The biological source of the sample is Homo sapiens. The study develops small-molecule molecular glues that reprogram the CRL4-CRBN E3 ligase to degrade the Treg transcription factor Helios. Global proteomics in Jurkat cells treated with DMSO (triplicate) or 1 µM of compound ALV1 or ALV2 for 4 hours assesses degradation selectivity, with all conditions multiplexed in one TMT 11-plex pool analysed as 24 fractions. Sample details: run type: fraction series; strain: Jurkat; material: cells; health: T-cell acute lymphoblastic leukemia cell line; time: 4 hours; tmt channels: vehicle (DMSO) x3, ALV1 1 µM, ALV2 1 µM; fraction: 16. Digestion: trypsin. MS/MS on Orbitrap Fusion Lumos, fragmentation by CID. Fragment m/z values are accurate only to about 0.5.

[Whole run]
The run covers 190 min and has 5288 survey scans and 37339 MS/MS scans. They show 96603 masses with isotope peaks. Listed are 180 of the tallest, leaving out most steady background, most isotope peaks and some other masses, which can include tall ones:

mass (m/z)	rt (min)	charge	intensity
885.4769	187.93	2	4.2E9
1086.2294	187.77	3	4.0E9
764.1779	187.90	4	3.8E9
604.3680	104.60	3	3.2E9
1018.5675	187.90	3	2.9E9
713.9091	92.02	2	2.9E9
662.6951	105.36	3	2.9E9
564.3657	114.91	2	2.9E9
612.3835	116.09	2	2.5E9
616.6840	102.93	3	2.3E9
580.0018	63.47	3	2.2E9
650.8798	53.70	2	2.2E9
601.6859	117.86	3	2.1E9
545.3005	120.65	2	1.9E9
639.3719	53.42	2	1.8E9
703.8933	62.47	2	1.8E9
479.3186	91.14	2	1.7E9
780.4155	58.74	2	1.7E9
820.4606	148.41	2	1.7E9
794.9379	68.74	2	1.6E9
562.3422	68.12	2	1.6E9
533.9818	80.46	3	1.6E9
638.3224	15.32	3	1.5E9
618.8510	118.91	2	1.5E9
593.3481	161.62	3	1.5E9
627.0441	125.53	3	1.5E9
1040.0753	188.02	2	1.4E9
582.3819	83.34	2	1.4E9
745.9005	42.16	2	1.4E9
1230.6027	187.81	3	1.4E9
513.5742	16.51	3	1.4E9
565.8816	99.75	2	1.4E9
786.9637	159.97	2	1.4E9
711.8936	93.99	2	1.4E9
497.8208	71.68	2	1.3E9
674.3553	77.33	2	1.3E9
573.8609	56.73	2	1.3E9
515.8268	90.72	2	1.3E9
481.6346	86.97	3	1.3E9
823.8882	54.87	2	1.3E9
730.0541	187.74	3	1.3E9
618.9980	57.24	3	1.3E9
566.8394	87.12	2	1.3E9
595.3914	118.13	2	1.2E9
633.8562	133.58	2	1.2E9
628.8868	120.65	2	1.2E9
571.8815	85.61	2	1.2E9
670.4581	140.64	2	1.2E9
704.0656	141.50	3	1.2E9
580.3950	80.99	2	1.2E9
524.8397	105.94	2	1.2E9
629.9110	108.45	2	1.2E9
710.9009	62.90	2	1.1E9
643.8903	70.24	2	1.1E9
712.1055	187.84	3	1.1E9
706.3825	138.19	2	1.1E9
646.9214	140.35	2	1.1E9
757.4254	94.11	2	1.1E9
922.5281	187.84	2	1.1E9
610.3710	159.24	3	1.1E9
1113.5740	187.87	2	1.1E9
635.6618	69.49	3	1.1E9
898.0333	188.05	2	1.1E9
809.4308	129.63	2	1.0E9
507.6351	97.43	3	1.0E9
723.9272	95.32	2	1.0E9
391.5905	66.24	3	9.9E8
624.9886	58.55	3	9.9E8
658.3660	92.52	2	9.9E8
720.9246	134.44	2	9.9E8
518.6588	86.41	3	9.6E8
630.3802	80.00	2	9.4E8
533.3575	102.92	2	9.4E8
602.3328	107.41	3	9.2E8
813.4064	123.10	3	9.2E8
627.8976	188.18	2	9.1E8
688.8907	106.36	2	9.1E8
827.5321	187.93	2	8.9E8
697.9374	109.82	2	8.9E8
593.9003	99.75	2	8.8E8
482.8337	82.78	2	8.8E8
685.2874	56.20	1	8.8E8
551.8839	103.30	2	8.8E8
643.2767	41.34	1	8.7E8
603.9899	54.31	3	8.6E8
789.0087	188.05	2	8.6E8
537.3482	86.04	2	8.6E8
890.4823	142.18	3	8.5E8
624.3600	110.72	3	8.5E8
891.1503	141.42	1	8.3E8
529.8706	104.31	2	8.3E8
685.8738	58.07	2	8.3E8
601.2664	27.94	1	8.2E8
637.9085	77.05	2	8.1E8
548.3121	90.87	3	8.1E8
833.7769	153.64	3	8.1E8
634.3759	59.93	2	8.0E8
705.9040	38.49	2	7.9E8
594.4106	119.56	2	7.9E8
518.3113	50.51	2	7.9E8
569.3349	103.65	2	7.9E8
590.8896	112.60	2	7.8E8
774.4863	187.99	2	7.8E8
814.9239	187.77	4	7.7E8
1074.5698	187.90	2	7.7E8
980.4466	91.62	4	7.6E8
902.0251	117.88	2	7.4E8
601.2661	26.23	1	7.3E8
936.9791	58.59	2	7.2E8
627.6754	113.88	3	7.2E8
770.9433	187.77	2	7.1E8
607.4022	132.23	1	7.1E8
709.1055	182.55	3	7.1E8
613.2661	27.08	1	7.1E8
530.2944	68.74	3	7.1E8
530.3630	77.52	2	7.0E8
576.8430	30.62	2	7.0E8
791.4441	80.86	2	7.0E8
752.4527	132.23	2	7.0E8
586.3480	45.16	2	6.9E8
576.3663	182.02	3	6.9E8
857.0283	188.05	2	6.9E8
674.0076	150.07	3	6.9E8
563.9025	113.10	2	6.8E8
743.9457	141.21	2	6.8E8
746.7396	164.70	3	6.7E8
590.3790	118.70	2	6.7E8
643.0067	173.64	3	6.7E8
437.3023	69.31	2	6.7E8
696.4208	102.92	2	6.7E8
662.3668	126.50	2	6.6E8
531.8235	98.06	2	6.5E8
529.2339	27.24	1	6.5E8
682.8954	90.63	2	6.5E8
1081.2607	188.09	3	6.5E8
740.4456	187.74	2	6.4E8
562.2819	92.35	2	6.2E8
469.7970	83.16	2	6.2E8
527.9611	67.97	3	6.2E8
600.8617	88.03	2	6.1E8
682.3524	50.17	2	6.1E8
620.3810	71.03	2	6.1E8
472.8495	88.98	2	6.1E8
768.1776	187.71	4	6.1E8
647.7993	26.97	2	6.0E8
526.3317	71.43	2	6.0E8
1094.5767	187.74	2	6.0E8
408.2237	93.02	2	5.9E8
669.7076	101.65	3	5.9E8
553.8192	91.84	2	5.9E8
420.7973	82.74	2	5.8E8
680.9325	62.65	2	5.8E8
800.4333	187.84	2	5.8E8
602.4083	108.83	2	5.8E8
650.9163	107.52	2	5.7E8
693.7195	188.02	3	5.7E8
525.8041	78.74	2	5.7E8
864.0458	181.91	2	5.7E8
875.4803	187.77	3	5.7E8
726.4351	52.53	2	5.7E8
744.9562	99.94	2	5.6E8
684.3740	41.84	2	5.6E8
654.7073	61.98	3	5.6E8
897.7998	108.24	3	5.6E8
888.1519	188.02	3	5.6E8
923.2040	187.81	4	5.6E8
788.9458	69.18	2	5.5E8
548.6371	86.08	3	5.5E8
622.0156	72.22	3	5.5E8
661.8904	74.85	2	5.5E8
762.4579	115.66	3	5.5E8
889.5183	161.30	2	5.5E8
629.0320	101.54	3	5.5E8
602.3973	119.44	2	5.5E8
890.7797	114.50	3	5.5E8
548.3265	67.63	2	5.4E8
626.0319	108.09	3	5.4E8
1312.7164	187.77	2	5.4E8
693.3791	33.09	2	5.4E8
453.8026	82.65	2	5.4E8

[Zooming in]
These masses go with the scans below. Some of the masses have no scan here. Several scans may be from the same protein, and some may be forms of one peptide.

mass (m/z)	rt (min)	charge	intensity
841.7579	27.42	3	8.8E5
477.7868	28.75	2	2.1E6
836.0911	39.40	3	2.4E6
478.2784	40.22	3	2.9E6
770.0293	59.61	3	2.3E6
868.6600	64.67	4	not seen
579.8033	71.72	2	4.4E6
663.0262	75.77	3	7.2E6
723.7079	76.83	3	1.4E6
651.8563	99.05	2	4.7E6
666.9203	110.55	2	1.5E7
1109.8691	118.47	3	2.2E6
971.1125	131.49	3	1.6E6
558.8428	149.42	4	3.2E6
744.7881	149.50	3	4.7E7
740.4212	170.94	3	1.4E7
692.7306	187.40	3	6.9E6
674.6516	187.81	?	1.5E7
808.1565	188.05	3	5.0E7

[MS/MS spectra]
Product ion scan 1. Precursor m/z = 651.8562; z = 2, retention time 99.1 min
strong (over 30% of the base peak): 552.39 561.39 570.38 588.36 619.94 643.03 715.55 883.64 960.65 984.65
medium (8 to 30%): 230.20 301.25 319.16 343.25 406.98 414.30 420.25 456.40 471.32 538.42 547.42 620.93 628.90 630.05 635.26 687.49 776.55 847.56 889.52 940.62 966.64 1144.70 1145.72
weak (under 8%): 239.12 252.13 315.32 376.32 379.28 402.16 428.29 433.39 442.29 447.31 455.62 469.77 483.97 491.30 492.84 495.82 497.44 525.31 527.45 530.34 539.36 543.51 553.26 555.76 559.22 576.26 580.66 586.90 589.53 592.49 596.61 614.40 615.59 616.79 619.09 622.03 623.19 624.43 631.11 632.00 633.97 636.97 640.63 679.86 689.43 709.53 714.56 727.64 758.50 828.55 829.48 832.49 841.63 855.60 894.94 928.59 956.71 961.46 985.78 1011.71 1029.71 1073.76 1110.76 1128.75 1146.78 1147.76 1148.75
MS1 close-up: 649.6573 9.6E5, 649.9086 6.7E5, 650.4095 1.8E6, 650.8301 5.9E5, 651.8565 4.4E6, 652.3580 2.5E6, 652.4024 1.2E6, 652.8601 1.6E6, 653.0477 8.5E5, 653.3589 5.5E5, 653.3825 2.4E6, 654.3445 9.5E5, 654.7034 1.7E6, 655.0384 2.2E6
Interpretation: [+229.1629]-LAGPFPATHY [99%]
From: Serine/threonine-protein kinase N1 (PKN1, Q16512)
Annotation:
- y2-H2O, 301.25
- a1, 315.32
- y2, 319.16
- b1, 343.25
- b2, 414.30
- y3, 420.25
- b3, 471.32
- y4, 491.30
- b9^2, 561.39
- y5, 588.36
- y5 isotope, 589.53
- precursor-H2O^2, 643.03
- a5, 687.49
- b5, 715.55
- y7, 832.49
- a7, 855.60
- b7, 883.64
- y8, 889.52
- y9, 960.65
- y9 isotope, 961.46
- b8-H2O, 966.64
- b8, 984.65
- b8 isotope, 985.78

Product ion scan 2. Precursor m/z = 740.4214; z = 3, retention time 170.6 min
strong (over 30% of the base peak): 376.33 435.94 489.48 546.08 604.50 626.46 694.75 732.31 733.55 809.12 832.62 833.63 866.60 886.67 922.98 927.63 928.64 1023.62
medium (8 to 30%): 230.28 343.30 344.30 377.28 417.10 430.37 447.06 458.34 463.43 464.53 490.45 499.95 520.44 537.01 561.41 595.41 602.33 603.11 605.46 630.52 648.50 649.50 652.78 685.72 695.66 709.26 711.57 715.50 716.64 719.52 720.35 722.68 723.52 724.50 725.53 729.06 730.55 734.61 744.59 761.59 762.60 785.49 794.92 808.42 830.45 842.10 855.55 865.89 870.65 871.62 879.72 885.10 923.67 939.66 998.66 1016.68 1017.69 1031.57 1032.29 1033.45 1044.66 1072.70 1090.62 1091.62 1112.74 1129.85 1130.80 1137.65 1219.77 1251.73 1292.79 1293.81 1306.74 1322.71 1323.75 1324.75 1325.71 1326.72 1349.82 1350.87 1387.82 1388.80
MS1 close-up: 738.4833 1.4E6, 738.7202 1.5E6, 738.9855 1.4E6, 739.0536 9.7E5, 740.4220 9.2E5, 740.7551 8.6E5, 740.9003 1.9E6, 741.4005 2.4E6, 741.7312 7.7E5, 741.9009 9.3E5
Interpretation: [+229.1629]-IFASIAPSIYGHEDIK[+229.1629] [99%]
From: DNA replication licensing factor MCM2 (MCM2, P49736)
Annotation:
- b1, 343.30
- y1, 376.33
- y1 isotope, 377.28
- y5^2, 435.94
- y6^2, 464.53
- y2, 489.48
- y7^2, 546.08
- b3, 561.41
- y3, 604.50
- y3 isotope, 605.46
- y15^3, 626.46
- b4-H2O, 630.52
- b4, 648.50
- b4 isotope, 649.50
- y10^2, 694.75
- y4-H2O, 715.50
- y4, 733.55
- y4 isotope, 734.61
- b5, 761.59
- b6, 832.62
- b6 isotope, 833.63
- y14^2 or b14^2, 865.89
- y5, 870.65
- b15^2, 922.98
- y6, 927.63
- b8-H2O, 998.66
- b8, 1016.68
- y7-H2O, 1072.70
- y7, 1090.62
- b9, 1129.85
- b9 isotope, 1130.80
- b10, 1292.79
- b11, 1349.82
- y10, 1387.82

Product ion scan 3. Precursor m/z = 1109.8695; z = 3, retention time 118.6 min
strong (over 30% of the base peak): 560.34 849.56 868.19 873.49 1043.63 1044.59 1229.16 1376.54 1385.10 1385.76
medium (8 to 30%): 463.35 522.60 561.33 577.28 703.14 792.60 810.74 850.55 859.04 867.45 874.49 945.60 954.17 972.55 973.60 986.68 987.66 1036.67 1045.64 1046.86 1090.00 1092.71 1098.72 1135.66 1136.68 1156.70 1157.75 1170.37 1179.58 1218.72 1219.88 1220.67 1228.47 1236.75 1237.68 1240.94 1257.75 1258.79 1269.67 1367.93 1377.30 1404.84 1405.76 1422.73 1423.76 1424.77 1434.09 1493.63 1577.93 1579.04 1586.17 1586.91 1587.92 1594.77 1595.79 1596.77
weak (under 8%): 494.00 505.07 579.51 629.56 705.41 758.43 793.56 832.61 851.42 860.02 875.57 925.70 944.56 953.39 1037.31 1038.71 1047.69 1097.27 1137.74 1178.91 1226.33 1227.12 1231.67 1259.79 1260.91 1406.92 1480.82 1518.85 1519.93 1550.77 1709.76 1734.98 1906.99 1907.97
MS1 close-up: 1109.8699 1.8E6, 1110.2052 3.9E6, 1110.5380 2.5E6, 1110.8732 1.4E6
Interpretation: [+229.1629]-NTDPTDVYTWGDNTNFTLGHGSQNSK[+229.1629] [99%]
From: Inhibitor of Bruton tyrosine kinase (IBTK, Q9P2D0)
Annotation:
- y2, 463.35
- y7^2, 494.00
- y8^2, 522.60
- b3, 560.34
- b3 isotope, 561.33
- y3, 577.28
- y10^2, 629.56
- y11^2, 703.14
- y4, 705.41
- b5, 758.43
- y5, 792.60
- y5 isotope, 793.56
- y13^2, 810.74
- y6, 849.56
- y6 isotope, 850.55
- y14^2, 867.45
- b6, 873.49
- b6 isotope, 874.49
- b7, 972.55
- b7 isotope, 973.60
- y7, 986.68
- y8, 1043.63
- y8 isotope, 1044.59
- y17^2, 1046.86
- y18^2, 1097.27
- b8, 1135.66
- b8 isotope, 1136.68
- y9, 1156.70
- y19^2, 1178.91
- b9-H2O, 1218.72
- y20^2, 1228.47
- b9, 1236.75
- b9 isotope, 1237.68
- y10, 1257.75
- y10 isotope, 1258.79
- b23^2, 1376.54
- y23^2, 1385.10
- y11, 1404.84
- b10-NH3, 1405.76
- b10-NH3 isotope, 1406.92
- b10, 1422.73
- y12, 1518.85
- b12, 1594.77
- b15-NH3, 1906.99
- b15-NH3 isotope, 1907.97

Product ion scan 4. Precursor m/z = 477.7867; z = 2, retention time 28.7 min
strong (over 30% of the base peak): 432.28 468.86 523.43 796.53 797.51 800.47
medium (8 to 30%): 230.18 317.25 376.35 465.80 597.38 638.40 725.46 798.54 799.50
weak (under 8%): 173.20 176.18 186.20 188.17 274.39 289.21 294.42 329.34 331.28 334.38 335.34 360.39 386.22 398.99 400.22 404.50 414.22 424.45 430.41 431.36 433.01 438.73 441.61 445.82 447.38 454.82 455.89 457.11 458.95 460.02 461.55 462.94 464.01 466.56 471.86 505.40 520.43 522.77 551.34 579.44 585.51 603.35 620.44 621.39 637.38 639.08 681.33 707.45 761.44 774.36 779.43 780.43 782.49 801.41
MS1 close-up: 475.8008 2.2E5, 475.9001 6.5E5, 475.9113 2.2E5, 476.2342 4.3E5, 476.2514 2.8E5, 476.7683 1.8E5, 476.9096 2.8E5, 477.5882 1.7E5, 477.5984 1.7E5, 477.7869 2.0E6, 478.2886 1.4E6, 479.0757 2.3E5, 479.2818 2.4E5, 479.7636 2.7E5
Interpretation: not identified

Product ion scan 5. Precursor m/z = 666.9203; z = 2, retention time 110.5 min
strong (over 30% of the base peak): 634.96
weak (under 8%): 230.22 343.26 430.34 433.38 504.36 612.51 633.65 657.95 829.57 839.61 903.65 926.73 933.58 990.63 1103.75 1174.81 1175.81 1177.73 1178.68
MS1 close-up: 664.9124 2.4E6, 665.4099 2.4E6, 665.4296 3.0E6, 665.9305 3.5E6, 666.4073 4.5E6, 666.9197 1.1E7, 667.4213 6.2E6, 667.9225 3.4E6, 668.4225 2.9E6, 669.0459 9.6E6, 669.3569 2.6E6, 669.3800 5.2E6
Interpretation: [+229.1629]-LSPIM[+15.9949]LGK[+229.1629] [90%]
From: Desumoylating isopeptidase 1 (DESI1, Q6ICB0)
Annotation:
- b1, 343.26
- b2, 430.34
- y2, 433.38
- precursor-H2O^2, 657.95
- y6, 903.65
- y7, 990.63

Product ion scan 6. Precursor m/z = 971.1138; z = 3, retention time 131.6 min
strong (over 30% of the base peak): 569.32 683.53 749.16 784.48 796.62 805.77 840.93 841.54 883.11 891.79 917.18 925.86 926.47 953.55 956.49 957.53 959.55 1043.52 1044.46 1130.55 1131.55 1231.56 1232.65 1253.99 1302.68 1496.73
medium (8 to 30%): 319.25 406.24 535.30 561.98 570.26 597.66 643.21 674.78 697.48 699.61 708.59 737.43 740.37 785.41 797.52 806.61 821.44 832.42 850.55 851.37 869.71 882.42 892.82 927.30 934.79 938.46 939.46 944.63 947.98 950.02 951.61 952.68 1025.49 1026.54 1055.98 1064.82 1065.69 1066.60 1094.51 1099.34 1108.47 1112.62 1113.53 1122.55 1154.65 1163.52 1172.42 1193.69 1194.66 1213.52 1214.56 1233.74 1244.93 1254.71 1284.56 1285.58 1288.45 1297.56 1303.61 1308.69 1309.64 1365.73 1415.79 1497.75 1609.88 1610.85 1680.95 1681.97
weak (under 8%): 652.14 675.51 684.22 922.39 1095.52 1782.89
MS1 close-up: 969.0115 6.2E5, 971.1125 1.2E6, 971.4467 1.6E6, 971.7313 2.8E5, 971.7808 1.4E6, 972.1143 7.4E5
Interpretation: [+229.1629]-FSASDLTNGADGMLATSSN[+0.9840]GSQYSGSR [98%]
From: Transcription factor Dp-1 (TFDP1, Q14186)
Annotation:
- y3, 319.25
- y4, 406.24
- b3, 535.30
- y5, 569.32
- y5 isotope, 570.26
- y13^2, 652.14
- b12^2, 683.53
- y6, 697.48
- y14^2, 708.59
- b5, 737.43
- b13^2, 749.16
- y7, 784.48
- y7 isotope, 785.41
- b14-H2O^2, 796.62
- b14^2, 805.77
- b15^2, 840.93
- y8, 841.54
- b6, 850.55
- b6 isotope, 851.37
- b16^2, 891.79
- y9-H2O, 938.46
- b7, 951.61
- b7 isotope, 952.68
- y9, 956.49
- y9 isotope, 957.53
- y10-H2O, 1025.49
- y10-H2O isotope, 1026.54
- y10, 1043.52
- b20^2, 1064.82
- b8, 1065.69
- b8 isotope, 1066.60
- b9, 1122.55
- y11, 1130.55
- y11 isotope, 1131.55
- b22^2, 1172.42
- b10, 1193.69
- b10 isotope, 1194.66
- y12, 1231.56
- y12 isotope, 1232.65
- b23^2, 1253.99
- y13, 1302.68
- y13 isotope, 1303.61
- b11, 1308.69
- b11 isotope, 1309.64
- b12, 1365.73
- y14, 1415.79
- b13, 1496.73
- b13 isotope, 1497.75
- b14, 1609.88
- b14 isotope, 1610.85
- b15, 1680.95
- b15 isotope, 1681.97

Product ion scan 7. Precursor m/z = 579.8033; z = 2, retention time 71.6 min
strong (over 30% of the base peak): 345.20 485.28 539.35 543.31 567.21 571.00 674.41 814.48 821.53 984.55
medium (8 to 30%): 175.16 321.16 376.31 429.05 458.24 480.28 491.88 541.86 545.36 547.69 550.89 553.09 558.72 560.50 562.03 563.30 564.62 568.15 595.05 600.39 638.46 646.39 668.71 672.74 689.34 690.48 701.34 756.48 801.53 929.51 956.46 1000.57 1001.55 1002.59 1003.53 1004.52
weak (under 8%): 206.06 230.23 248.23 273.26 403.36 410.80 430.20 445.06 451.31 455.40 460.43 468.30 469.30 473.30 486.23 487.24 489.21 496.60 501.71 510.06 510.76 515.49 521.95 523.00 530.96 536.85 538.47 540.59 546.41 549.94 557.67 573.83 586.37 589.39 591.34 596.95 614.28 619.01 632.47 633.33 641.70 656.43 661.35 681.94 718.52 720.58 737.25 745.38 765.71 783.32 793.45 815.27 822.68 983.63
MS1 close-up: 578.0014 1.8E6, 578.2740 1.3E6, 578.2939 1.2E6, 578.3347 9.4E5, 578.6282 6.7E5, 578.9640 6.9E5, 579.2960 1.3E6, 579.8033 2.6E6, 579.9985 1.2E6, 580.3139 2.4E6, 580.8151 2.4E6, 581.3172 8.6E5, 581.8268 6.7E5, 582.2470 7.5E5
Interpretation: [+229.1629]-DLSEFYR [99%]
From: Inhibitor of Bruton tyrosine kinase (IBTK, Q9P2D0)
Annotation:
- y1, 175.16
- y2-NH3, 321.16
- b1, 345.20
- b2, 458.24
- y3-NH3, 468.30
- y3, 485.28
- y3 isotope, 486.23
- b3, 545.36
- precursor-H2O^2, 571.00
- y4, 614.28
- a4, 646.39
- b4-H2O, 656.43
- b4, 674.41
- y5, 701.34
- a5, 793.45
- y6, 814.48
- b5, 821.53
- b5 isotope, 822.68
- b6, 984.55

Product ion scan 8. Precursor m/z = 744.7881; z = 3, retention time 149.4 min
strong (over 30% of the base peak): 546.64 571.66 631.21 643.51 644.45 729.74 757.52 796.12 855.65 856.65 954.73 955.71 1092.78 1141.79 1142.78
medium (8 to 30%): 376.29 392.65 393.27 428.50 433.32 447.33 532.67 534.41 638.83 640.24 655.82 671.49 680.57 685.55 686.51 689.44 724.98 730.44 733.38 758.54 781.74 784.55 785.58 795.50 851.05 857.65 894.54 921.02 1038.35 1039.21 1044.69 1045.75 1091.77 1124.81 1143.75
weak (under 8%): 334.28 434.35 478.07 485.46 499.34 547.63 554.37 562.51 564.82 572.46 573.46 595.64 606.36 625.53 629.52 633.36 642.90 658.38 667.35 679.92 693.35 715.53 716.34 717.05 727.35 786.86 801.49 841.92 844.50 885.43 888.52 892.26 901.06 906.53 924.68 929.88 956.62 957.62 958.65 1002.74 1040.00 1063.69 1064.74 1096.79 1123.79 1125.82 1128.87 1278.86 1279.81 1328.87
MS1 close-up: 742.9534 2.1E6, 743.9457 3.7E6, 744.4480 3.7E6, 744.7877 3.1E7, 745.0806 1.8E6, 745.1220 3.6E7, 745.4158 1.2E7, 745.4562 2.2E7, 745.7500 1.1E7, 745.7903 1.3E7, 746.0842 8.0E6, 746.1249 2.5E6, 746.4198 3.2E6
Interpretation: [+229.1629]-GVVSLVAVHPSTVNPLGK[+229.1629] [99%]
From: Transcription factor Dp-1 (TFDP1, Q14186)
Annotation:
- y1, 376.29
- y2, 433.32
- y2 isotope, 434.35
- b3, 485.46
- b9^2, 546.64
- y9^2, 571.66
- y4-H2O, 625.53
- b11^2, 638.83
- y10^2, 640.24
- y4, 643.51
- y4 isotope, 644.45
- b5, 685.55
- b5 isotope, 686.51
- y12^2, 724.98
- b13-H2O^2, 729.74
- y5, 757.52
- y5 isotope, 758.54
- b6, 784.55
- b6 isotope, 785.58
- b14^2, 795.50
- b7, 855.65
- y6, 856.65
- y6 isotope, 857.65
- b8, 954.73
- b8 isotope, 955.71
- y7, 957.62
- y7 isotope, 958.65
- y8, 1044.69
- b9, 1091.77
- y9-H2O, 1123.79
- y9, 1141.79
- y10, 1278.86

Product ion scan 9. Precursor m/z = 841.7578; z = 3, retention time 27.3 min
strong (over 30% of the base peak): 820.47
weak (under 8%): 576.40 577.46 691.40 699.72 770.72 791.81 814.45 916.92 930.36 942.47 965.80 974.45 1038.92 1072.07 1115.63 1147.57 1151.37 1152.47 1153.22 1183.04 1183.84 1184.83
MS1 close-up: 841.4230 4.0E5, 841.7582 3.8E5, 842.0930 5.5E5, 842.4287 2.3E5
Interpretation: [+229.1629]-SM[+15.9949]EAGSSTEGK[+229.1629]YEDEAK[+229.1629] via the M+1 peak [99%]
From: Solute carrier family 23 member 2 (SLC23A2, Q9UGH3)
Annotation:
- y3, 576.40
- y3 isotope, 577.46
- y8^2, 699.72
- y10^2, 814.45
- y5, 820.47
- b14^2, 974.45

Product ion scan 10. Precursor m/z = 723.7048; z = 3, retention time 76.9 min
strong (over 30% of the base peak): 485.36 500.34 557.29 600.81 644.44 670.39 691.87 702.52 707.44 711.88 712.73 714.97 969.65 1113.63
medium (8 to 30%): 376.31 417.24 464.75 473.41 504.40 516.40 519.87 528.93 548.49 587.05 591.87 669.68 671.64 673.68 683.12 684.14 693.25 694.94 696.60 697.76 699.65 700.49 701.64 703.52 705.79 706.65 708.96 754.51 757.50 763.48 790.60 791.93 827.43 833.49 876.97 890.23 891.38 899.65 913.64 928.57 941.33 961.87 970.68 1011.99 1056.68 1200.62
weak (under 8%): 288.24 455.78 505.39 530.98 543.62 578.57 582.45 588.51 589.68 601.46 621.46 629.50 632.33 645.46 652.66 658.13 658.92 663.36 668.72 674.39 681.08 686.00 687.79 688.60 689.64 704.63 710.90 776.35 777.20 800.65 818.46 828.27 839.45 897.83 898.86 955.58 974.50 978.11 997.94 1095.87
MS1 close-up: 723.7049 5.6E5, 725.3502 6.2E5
Interpretation: [+229.1629]-QAAPDDTQGSPDLGAVELR [99%]
From: Serine/threonine-protein kinase N1 (PKN1, Q16512)
Annotation:
- y2, 288.24
- y3, 417.24
- y9^2, 485.36
- b3, 500.34
- y4, 516.40
- y10^2 or b8^2, 528.93
- b9-H2O^2 or y11-H2O^2, 548.49
- b9^2 or y11^2, 557.29
- b10-H2O^2, 591.87
- b10^2, 600.81
- y12^2, 621.46
- y6, 644.44
- y6 isotope, 645.46
- b13-H2O^2, 754.51
- y7, 757.50
- b13^2, 763.48
- b14^2, 791.93
- b15-H2O^2, 818.46
- b6 or b15^2, 827.43
- b16^2, 876.97
- b7, 928.57
- y9, 969.65
- y9 isotope, 970.68
- y10, 1056.68
- y11 or b9, 1113.63
- b10, 1200.62

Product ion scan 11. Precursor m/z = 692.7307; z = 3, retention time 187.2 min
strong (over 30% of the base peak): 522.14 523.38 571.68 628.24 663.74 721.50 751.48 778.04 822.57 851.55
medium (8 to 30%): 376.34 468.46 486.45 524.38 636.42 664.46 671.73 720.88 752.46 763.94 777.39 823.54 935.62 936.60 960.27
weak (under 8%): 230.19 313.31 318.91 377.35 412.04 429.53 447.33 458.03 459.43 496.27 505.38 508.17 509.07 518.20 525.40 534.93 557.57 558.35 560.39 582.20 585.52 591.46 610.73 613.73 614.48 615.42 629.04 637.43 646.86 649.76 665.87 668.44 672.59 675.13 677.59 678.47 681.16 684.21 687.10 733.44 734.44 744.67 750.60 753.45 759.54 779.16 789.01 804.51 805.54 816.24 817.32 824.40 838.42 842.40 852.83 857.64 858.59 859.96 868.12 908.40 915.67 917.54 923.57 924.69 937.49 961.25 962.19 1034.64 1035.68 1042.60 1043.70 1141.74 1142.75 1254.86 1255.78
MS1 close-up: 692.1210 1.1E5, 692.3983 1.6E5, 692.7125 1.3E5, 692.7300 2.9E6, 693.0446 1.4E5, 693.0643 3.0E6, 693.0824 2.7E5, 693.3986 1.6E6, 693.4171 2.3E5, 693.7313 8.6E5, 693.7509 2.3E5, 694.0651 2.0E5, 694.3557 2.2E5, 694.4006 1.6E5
Interpretation: [+229.1629]-HMVFLGGAVLADIM[+15.9949]K[+229.1629] [99%]
From: Actin-related protein 2 (ACTR2, P61160)
Annotation:
- y1, 376.34
- y1 isotope, 377.35
- y6^2, 468.46
- b7^2, 486.45
- y2-H2O, 505.38
- b8^2, 522.14
- y2, 523.38
- y2 isotope, 524.38
- b9^2, 571.68
- b10^2, 628.24
- y3, 636.42
- y3 isotope, 637.43
- b11^2, 663.74
- b12^2, 720.88
- y4-H2O, 733.44
- y4, 751.48
- y4 isotope, 752.46
- b13^2, 777.39
- y5-H2O, 804.51
- y5, 822.57
- y5 isotope, 823.54
- y6, 935.62
- y7, 1034.64
- y7 isotope, 1035.68
- b8, 1042.60
- b9, 1141.74

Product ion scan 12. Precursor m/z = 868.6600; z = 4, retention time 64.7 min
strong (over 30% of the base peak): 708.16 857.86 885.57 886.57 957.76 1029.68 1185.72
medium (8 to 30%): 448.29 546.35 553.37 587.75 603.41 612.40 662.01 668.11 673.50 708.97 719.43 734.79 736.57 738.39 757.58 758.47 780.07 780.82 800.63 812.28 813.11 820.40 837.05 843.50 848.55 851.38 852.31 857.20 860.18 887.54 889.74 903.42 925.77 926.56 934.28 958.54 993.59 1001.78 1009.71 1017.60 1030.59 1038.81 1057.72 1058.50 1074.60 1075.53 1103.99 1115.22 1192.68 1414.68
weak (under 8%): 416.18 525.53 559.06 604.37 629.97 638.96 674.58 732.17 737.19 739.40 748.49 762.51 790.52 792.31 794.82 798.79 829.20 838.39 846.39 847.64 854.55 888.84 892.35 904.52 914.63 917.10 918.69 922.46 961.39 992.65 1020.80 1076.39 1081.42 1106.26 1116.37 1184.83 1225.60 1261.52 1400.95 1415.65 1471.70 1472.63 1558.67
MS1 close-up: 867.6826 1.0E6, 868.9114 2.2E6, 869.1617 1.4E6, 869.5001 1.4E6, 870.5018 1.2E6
Interpretation: [+229.1629]-AFPQPDPQRPQMPGHSGPGGEGGGGGGEGWGAGR [99%]
From: Protein FAM171A2 (FAM171A2, A8MVW0)
Annotation:
- b2, 448.29
- y5, 546.35
- y6, 603.41
- b4, 673.50
- y17^2, 708.16
- b18^3, 719.43
- y18^2, 736.57
- b19^3, 738.39
- y19^2, 780.07
- b12^2, 812.28
- y9, 846.39
- y20^2, 848.55
- b6, 885.57
- b6 isotope, 886.57
- y10, 903.42
- y10 isotope, 904.52
- y22^2, 925.77
- b15^2, 957.76
- y12, 1017.60
- b17^2, 1029.68
- y13, 1074.60
- y17, 1414.68
- y17 isotope, 1415.65
- y18, 1471.70
- y18 isotope, 1472.63
- y19, 1558.67

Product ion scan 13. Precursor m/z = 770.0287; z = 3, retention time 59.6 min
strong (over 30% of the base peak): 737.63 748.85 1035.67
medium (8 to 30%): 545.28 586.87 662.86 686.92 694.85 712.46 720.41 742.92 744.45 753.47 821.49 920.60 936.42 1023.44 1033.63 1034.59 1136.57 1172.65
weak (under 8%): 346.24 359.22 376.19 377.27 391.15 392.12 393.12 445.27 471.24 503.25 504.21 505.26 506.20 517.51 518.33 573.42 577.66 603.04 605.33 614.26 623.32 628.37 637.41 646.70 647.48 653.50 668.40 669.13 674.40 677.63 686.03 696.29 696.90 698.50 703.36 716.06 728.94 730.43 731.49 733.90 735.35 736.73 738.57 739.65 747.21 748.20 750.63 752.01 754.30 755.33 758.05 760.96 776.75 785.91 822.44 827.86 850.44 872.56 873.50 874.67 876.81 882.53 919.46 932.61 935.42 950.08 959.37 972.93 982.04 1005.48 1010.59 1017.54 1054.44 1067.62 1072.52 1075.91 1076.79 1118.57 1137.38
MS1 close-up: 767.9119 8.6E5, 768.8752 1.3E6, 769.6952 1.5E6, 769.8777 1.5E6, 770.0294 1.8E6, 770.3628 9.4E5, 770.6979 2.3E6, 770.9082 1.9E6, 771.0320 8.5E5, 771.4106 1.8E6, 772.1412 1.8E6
Interpretation: [+229.1629]-EADEM[+15.9949]DSIHDVTFQVGNR [99%]
From: Inhibitor of Bruton tyrosine kinase (IBTK, Q9P2D0)
Annotation:
- y3, 346.24
- y4, 445.27
- b3, 545.28
- y5, 573.42
- y10^2, 586.87
- b9^2, 637.41
- b4, 674.40
- y12^2, 686.92
- b10^2, 694.85
- y6, 720.41
- y13^2 or b11^2, 744.45
- y7, 821.49
- y7 isotope, 822.44
- y15^2, 882.53
- y8, 920.60
- b14^2, 932.61
- b6, 936.42
- b15^2, 982.04
- b7-H2O, 1005.48
- b16^2, 1010.59
- b7, 1023.44
- y9, 1035.67
- b17^2, 1067.62
- b8-H2O, 1118.57
- b8, 1136.57
- b8 isotope, 1137.38
- y10, 1172.65

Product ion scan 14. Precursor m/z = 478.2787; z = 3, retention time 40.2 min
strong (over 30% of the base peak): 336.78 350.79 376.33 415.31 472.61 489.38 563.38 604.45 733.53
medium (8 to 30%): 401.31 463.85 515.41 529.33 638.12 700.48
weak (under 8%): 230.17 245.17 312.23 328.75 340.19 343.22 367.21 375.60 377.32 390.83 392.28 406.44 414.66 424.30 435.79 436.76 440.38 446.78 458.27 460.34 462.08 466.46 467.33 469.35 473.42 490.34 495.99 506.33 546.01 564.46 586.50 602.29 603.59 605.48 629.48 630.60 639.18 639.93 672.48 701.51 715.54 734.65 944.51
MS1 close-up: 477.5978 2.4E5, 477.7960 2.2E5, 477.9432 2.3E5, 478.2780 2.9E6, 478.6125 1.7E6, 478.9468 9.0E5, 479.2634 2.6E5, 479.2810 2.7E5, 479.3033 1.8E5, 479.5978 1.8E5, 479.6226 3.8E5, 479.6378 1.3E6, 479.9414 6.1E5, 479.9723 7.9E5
Compared with scan 2, this peptide measures about 786.43 Da lighter. The peaks in common include scan 2's b1, y1, y2, y3, y4 and y5^2. Moved by the same mass, divided by the ion's charge: scan 2's b10 to 506.33 (b2 here), b11 to 563.38 (b3 here), b15^2 to 529.33 (b7^2 here).
Interpretation: [+229.1629]-IYGHEDIK[+229.1629] [99%]
From: DNA replication licensing factor MCM2 (MCM2, P49736)
Annotation:
- b1, 343.22
- b4^2, 350.79
- y1, 376.33
- y1 isotope, 377.32
- b5^2, 415.31
- y5^2, 435.79
- b6-H2O^2, 463.85
- y2, 489.38
- y2 isotope, 490.34
- b2, 506.33
- b7^2, 529.33
- b3, 563.38
- b3 isotope, 564.46
- y3, 604.45
- y3 isotope, 605.48
- b4, 700.48
- b4 isotope, 701.51
- y4-H2O, 715.54
- y4, 733.53
- y4 isotope, 734.65
- b6, 944.51

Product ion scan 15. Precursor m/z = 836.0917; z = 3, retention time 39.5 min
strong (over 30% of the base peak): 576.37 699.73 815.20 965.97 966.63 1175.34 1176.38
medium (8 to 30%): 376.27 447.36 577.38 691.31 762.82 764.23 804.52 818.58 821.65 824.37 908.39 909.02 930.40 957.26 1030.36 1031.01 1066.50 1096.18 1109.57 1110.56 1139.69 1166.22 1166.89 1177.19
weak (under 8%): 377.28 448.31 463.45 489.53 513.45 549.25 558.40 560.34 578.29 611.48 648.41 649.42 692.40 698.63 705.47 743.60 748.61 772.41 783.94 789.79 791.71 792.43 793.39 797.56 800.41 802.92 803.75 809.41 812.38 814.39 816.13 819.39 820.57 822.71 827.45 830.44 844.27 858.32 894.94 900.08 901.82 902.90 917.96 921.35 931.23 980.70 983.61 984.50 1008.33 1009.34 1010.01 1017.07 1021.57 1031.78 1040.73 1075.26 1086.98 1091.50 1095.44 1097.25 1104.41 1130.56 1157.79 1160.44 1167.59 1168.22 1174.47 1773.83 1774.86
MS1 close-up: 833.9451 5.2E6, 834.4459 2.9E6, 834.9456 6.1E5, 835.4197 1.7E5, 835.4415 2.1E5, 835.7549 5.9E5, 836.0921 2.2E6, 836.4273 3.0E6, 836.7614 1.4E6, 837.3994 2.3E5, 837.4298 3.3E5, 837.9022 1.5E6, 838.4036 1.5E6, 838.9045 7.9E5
Interpretation: [+229.1629]-SMEAGSSTEGK[+229.1629]YEDEAK[+229.1629] [99%]
From: Solute carrier family 23 member 2 (SLC23A2, Q9UGH3)
Annotation:
- y1, 376.27
- y1 isotope, 377.28
- y2, 447.36
- a3, 549.25
- y3-H2O, 558.40
- y3, 576.37
- b4, 648.41
- y4, 691.31
- y4 isotope, 692.40
- y8^2, 699.73
- b5, 705.47
- b11^2, 762.82
- y9^2, 764.23
- b6, 792.43
- b6 isotope, 793.39
- b13^2, 908.39
- y13^2, 930.40
- b14-H2O^2 or y14-NH3^2, 957.26
- b14^2 or y14^2, 965.97
- y6, 983.61
- y6 isotope, 984.50
- y15^2 or b15^2, 1030.36
- b9-H2O, 1091.50
- b9, 1109.57

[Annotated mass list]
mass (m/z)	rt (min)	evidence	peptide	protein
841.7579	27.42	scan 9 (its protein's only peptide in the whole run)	[+229.1629]-SM[+15.9949]EAGSSTEGK[+229.1629]YEDEAK[+229.1629] via the M+1 peak	SLC23A2 (rests on one peptide)
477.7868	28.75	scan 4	unknown	-
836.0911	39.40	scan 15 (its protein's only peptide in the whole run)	[+229.1629]-SMEAGSSTEGK[+229.1629]YEDEAK[+229.1629]	SLC23A2 (rests on one peptide)
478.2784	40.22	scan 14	[+229.1629]-IYGHEDIK[+229.1629]	MCM2
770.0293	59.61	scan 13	[+229.1629]-EADEM[+15.9949]DSIHDVTFQVGNR	IBTK
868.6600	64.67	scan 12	[+229.1629]-AFPQPDPQRPQMPGHSGPGGEGGGGGGEGWGAGR	FAM171A2
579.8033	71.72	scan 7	[+229.1629]-DLSEFYR	IBTK
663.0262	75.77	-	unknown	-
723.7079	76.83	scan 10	[+229.1629]-QAAPDDTQGSPDLGAVELR	PKN1
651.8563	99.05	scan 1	[+229.1629]-LAGPFPATHY	PKN1
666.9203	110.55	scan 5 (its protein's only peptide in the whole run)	[+229.1629]-LSPIM[+15.9949]LGK[+229.1629]	DESI1 (rests on one peptide)
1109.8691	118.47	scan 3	[+229.1629]-NTDPTDVYTWGDNTNFTLGHGSQNSK[+229.1629]	IBTK
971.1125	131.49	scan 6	[+229.1629]-FSASDLTNGADGMLATSSN[+0.9840]GSQYSGSR	TFDP1
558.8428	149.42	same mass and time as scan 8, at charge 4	[+229.1629]-GVVSLVAVHPSTVNPLGK[+229.1629]	TFDP1
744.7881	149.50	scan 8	[+229.1629]-GVVSLVAVHPSTVNPLGK[+229.1629]	TFDP1
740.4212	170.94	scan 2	[+229.1629]-IFASIAPSIYGHEDIK[+229.1629]	MCM2
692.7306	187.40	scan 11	[+229.1629]-HMVFLGGAVLADIM[+15.9949]K[+229.1629]	ACTR2
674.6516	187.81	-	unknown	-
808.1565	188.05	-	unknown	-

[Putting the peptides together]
- Scans 1 and 10: 2 peptides of Serine/threonine-protein kinase N1 (PKN1, Q16512). These scans cover residues 196-214 and 304-313 of its 942 residues.
- Scans 2 and 14: 2 peptides of DNA replication licensing factor MCM2 (MCM2, P49736). These scans cover residues 477-492 of its 904 residues.
- Scans 3, 7 and 13: 3 peptides of Inhibitor of Bruton tyrosine kinase (IBTK, Q9P2D0). These scans cover residues 138-163, 556-573 and 922-928 of its 1353 residues.
- Scans 6 and 8: 2 peptides of Transcription factor Dp-1 (TFDP1, Q14186). These scans cover residues 27-44 and 359-385 of its 410 residues.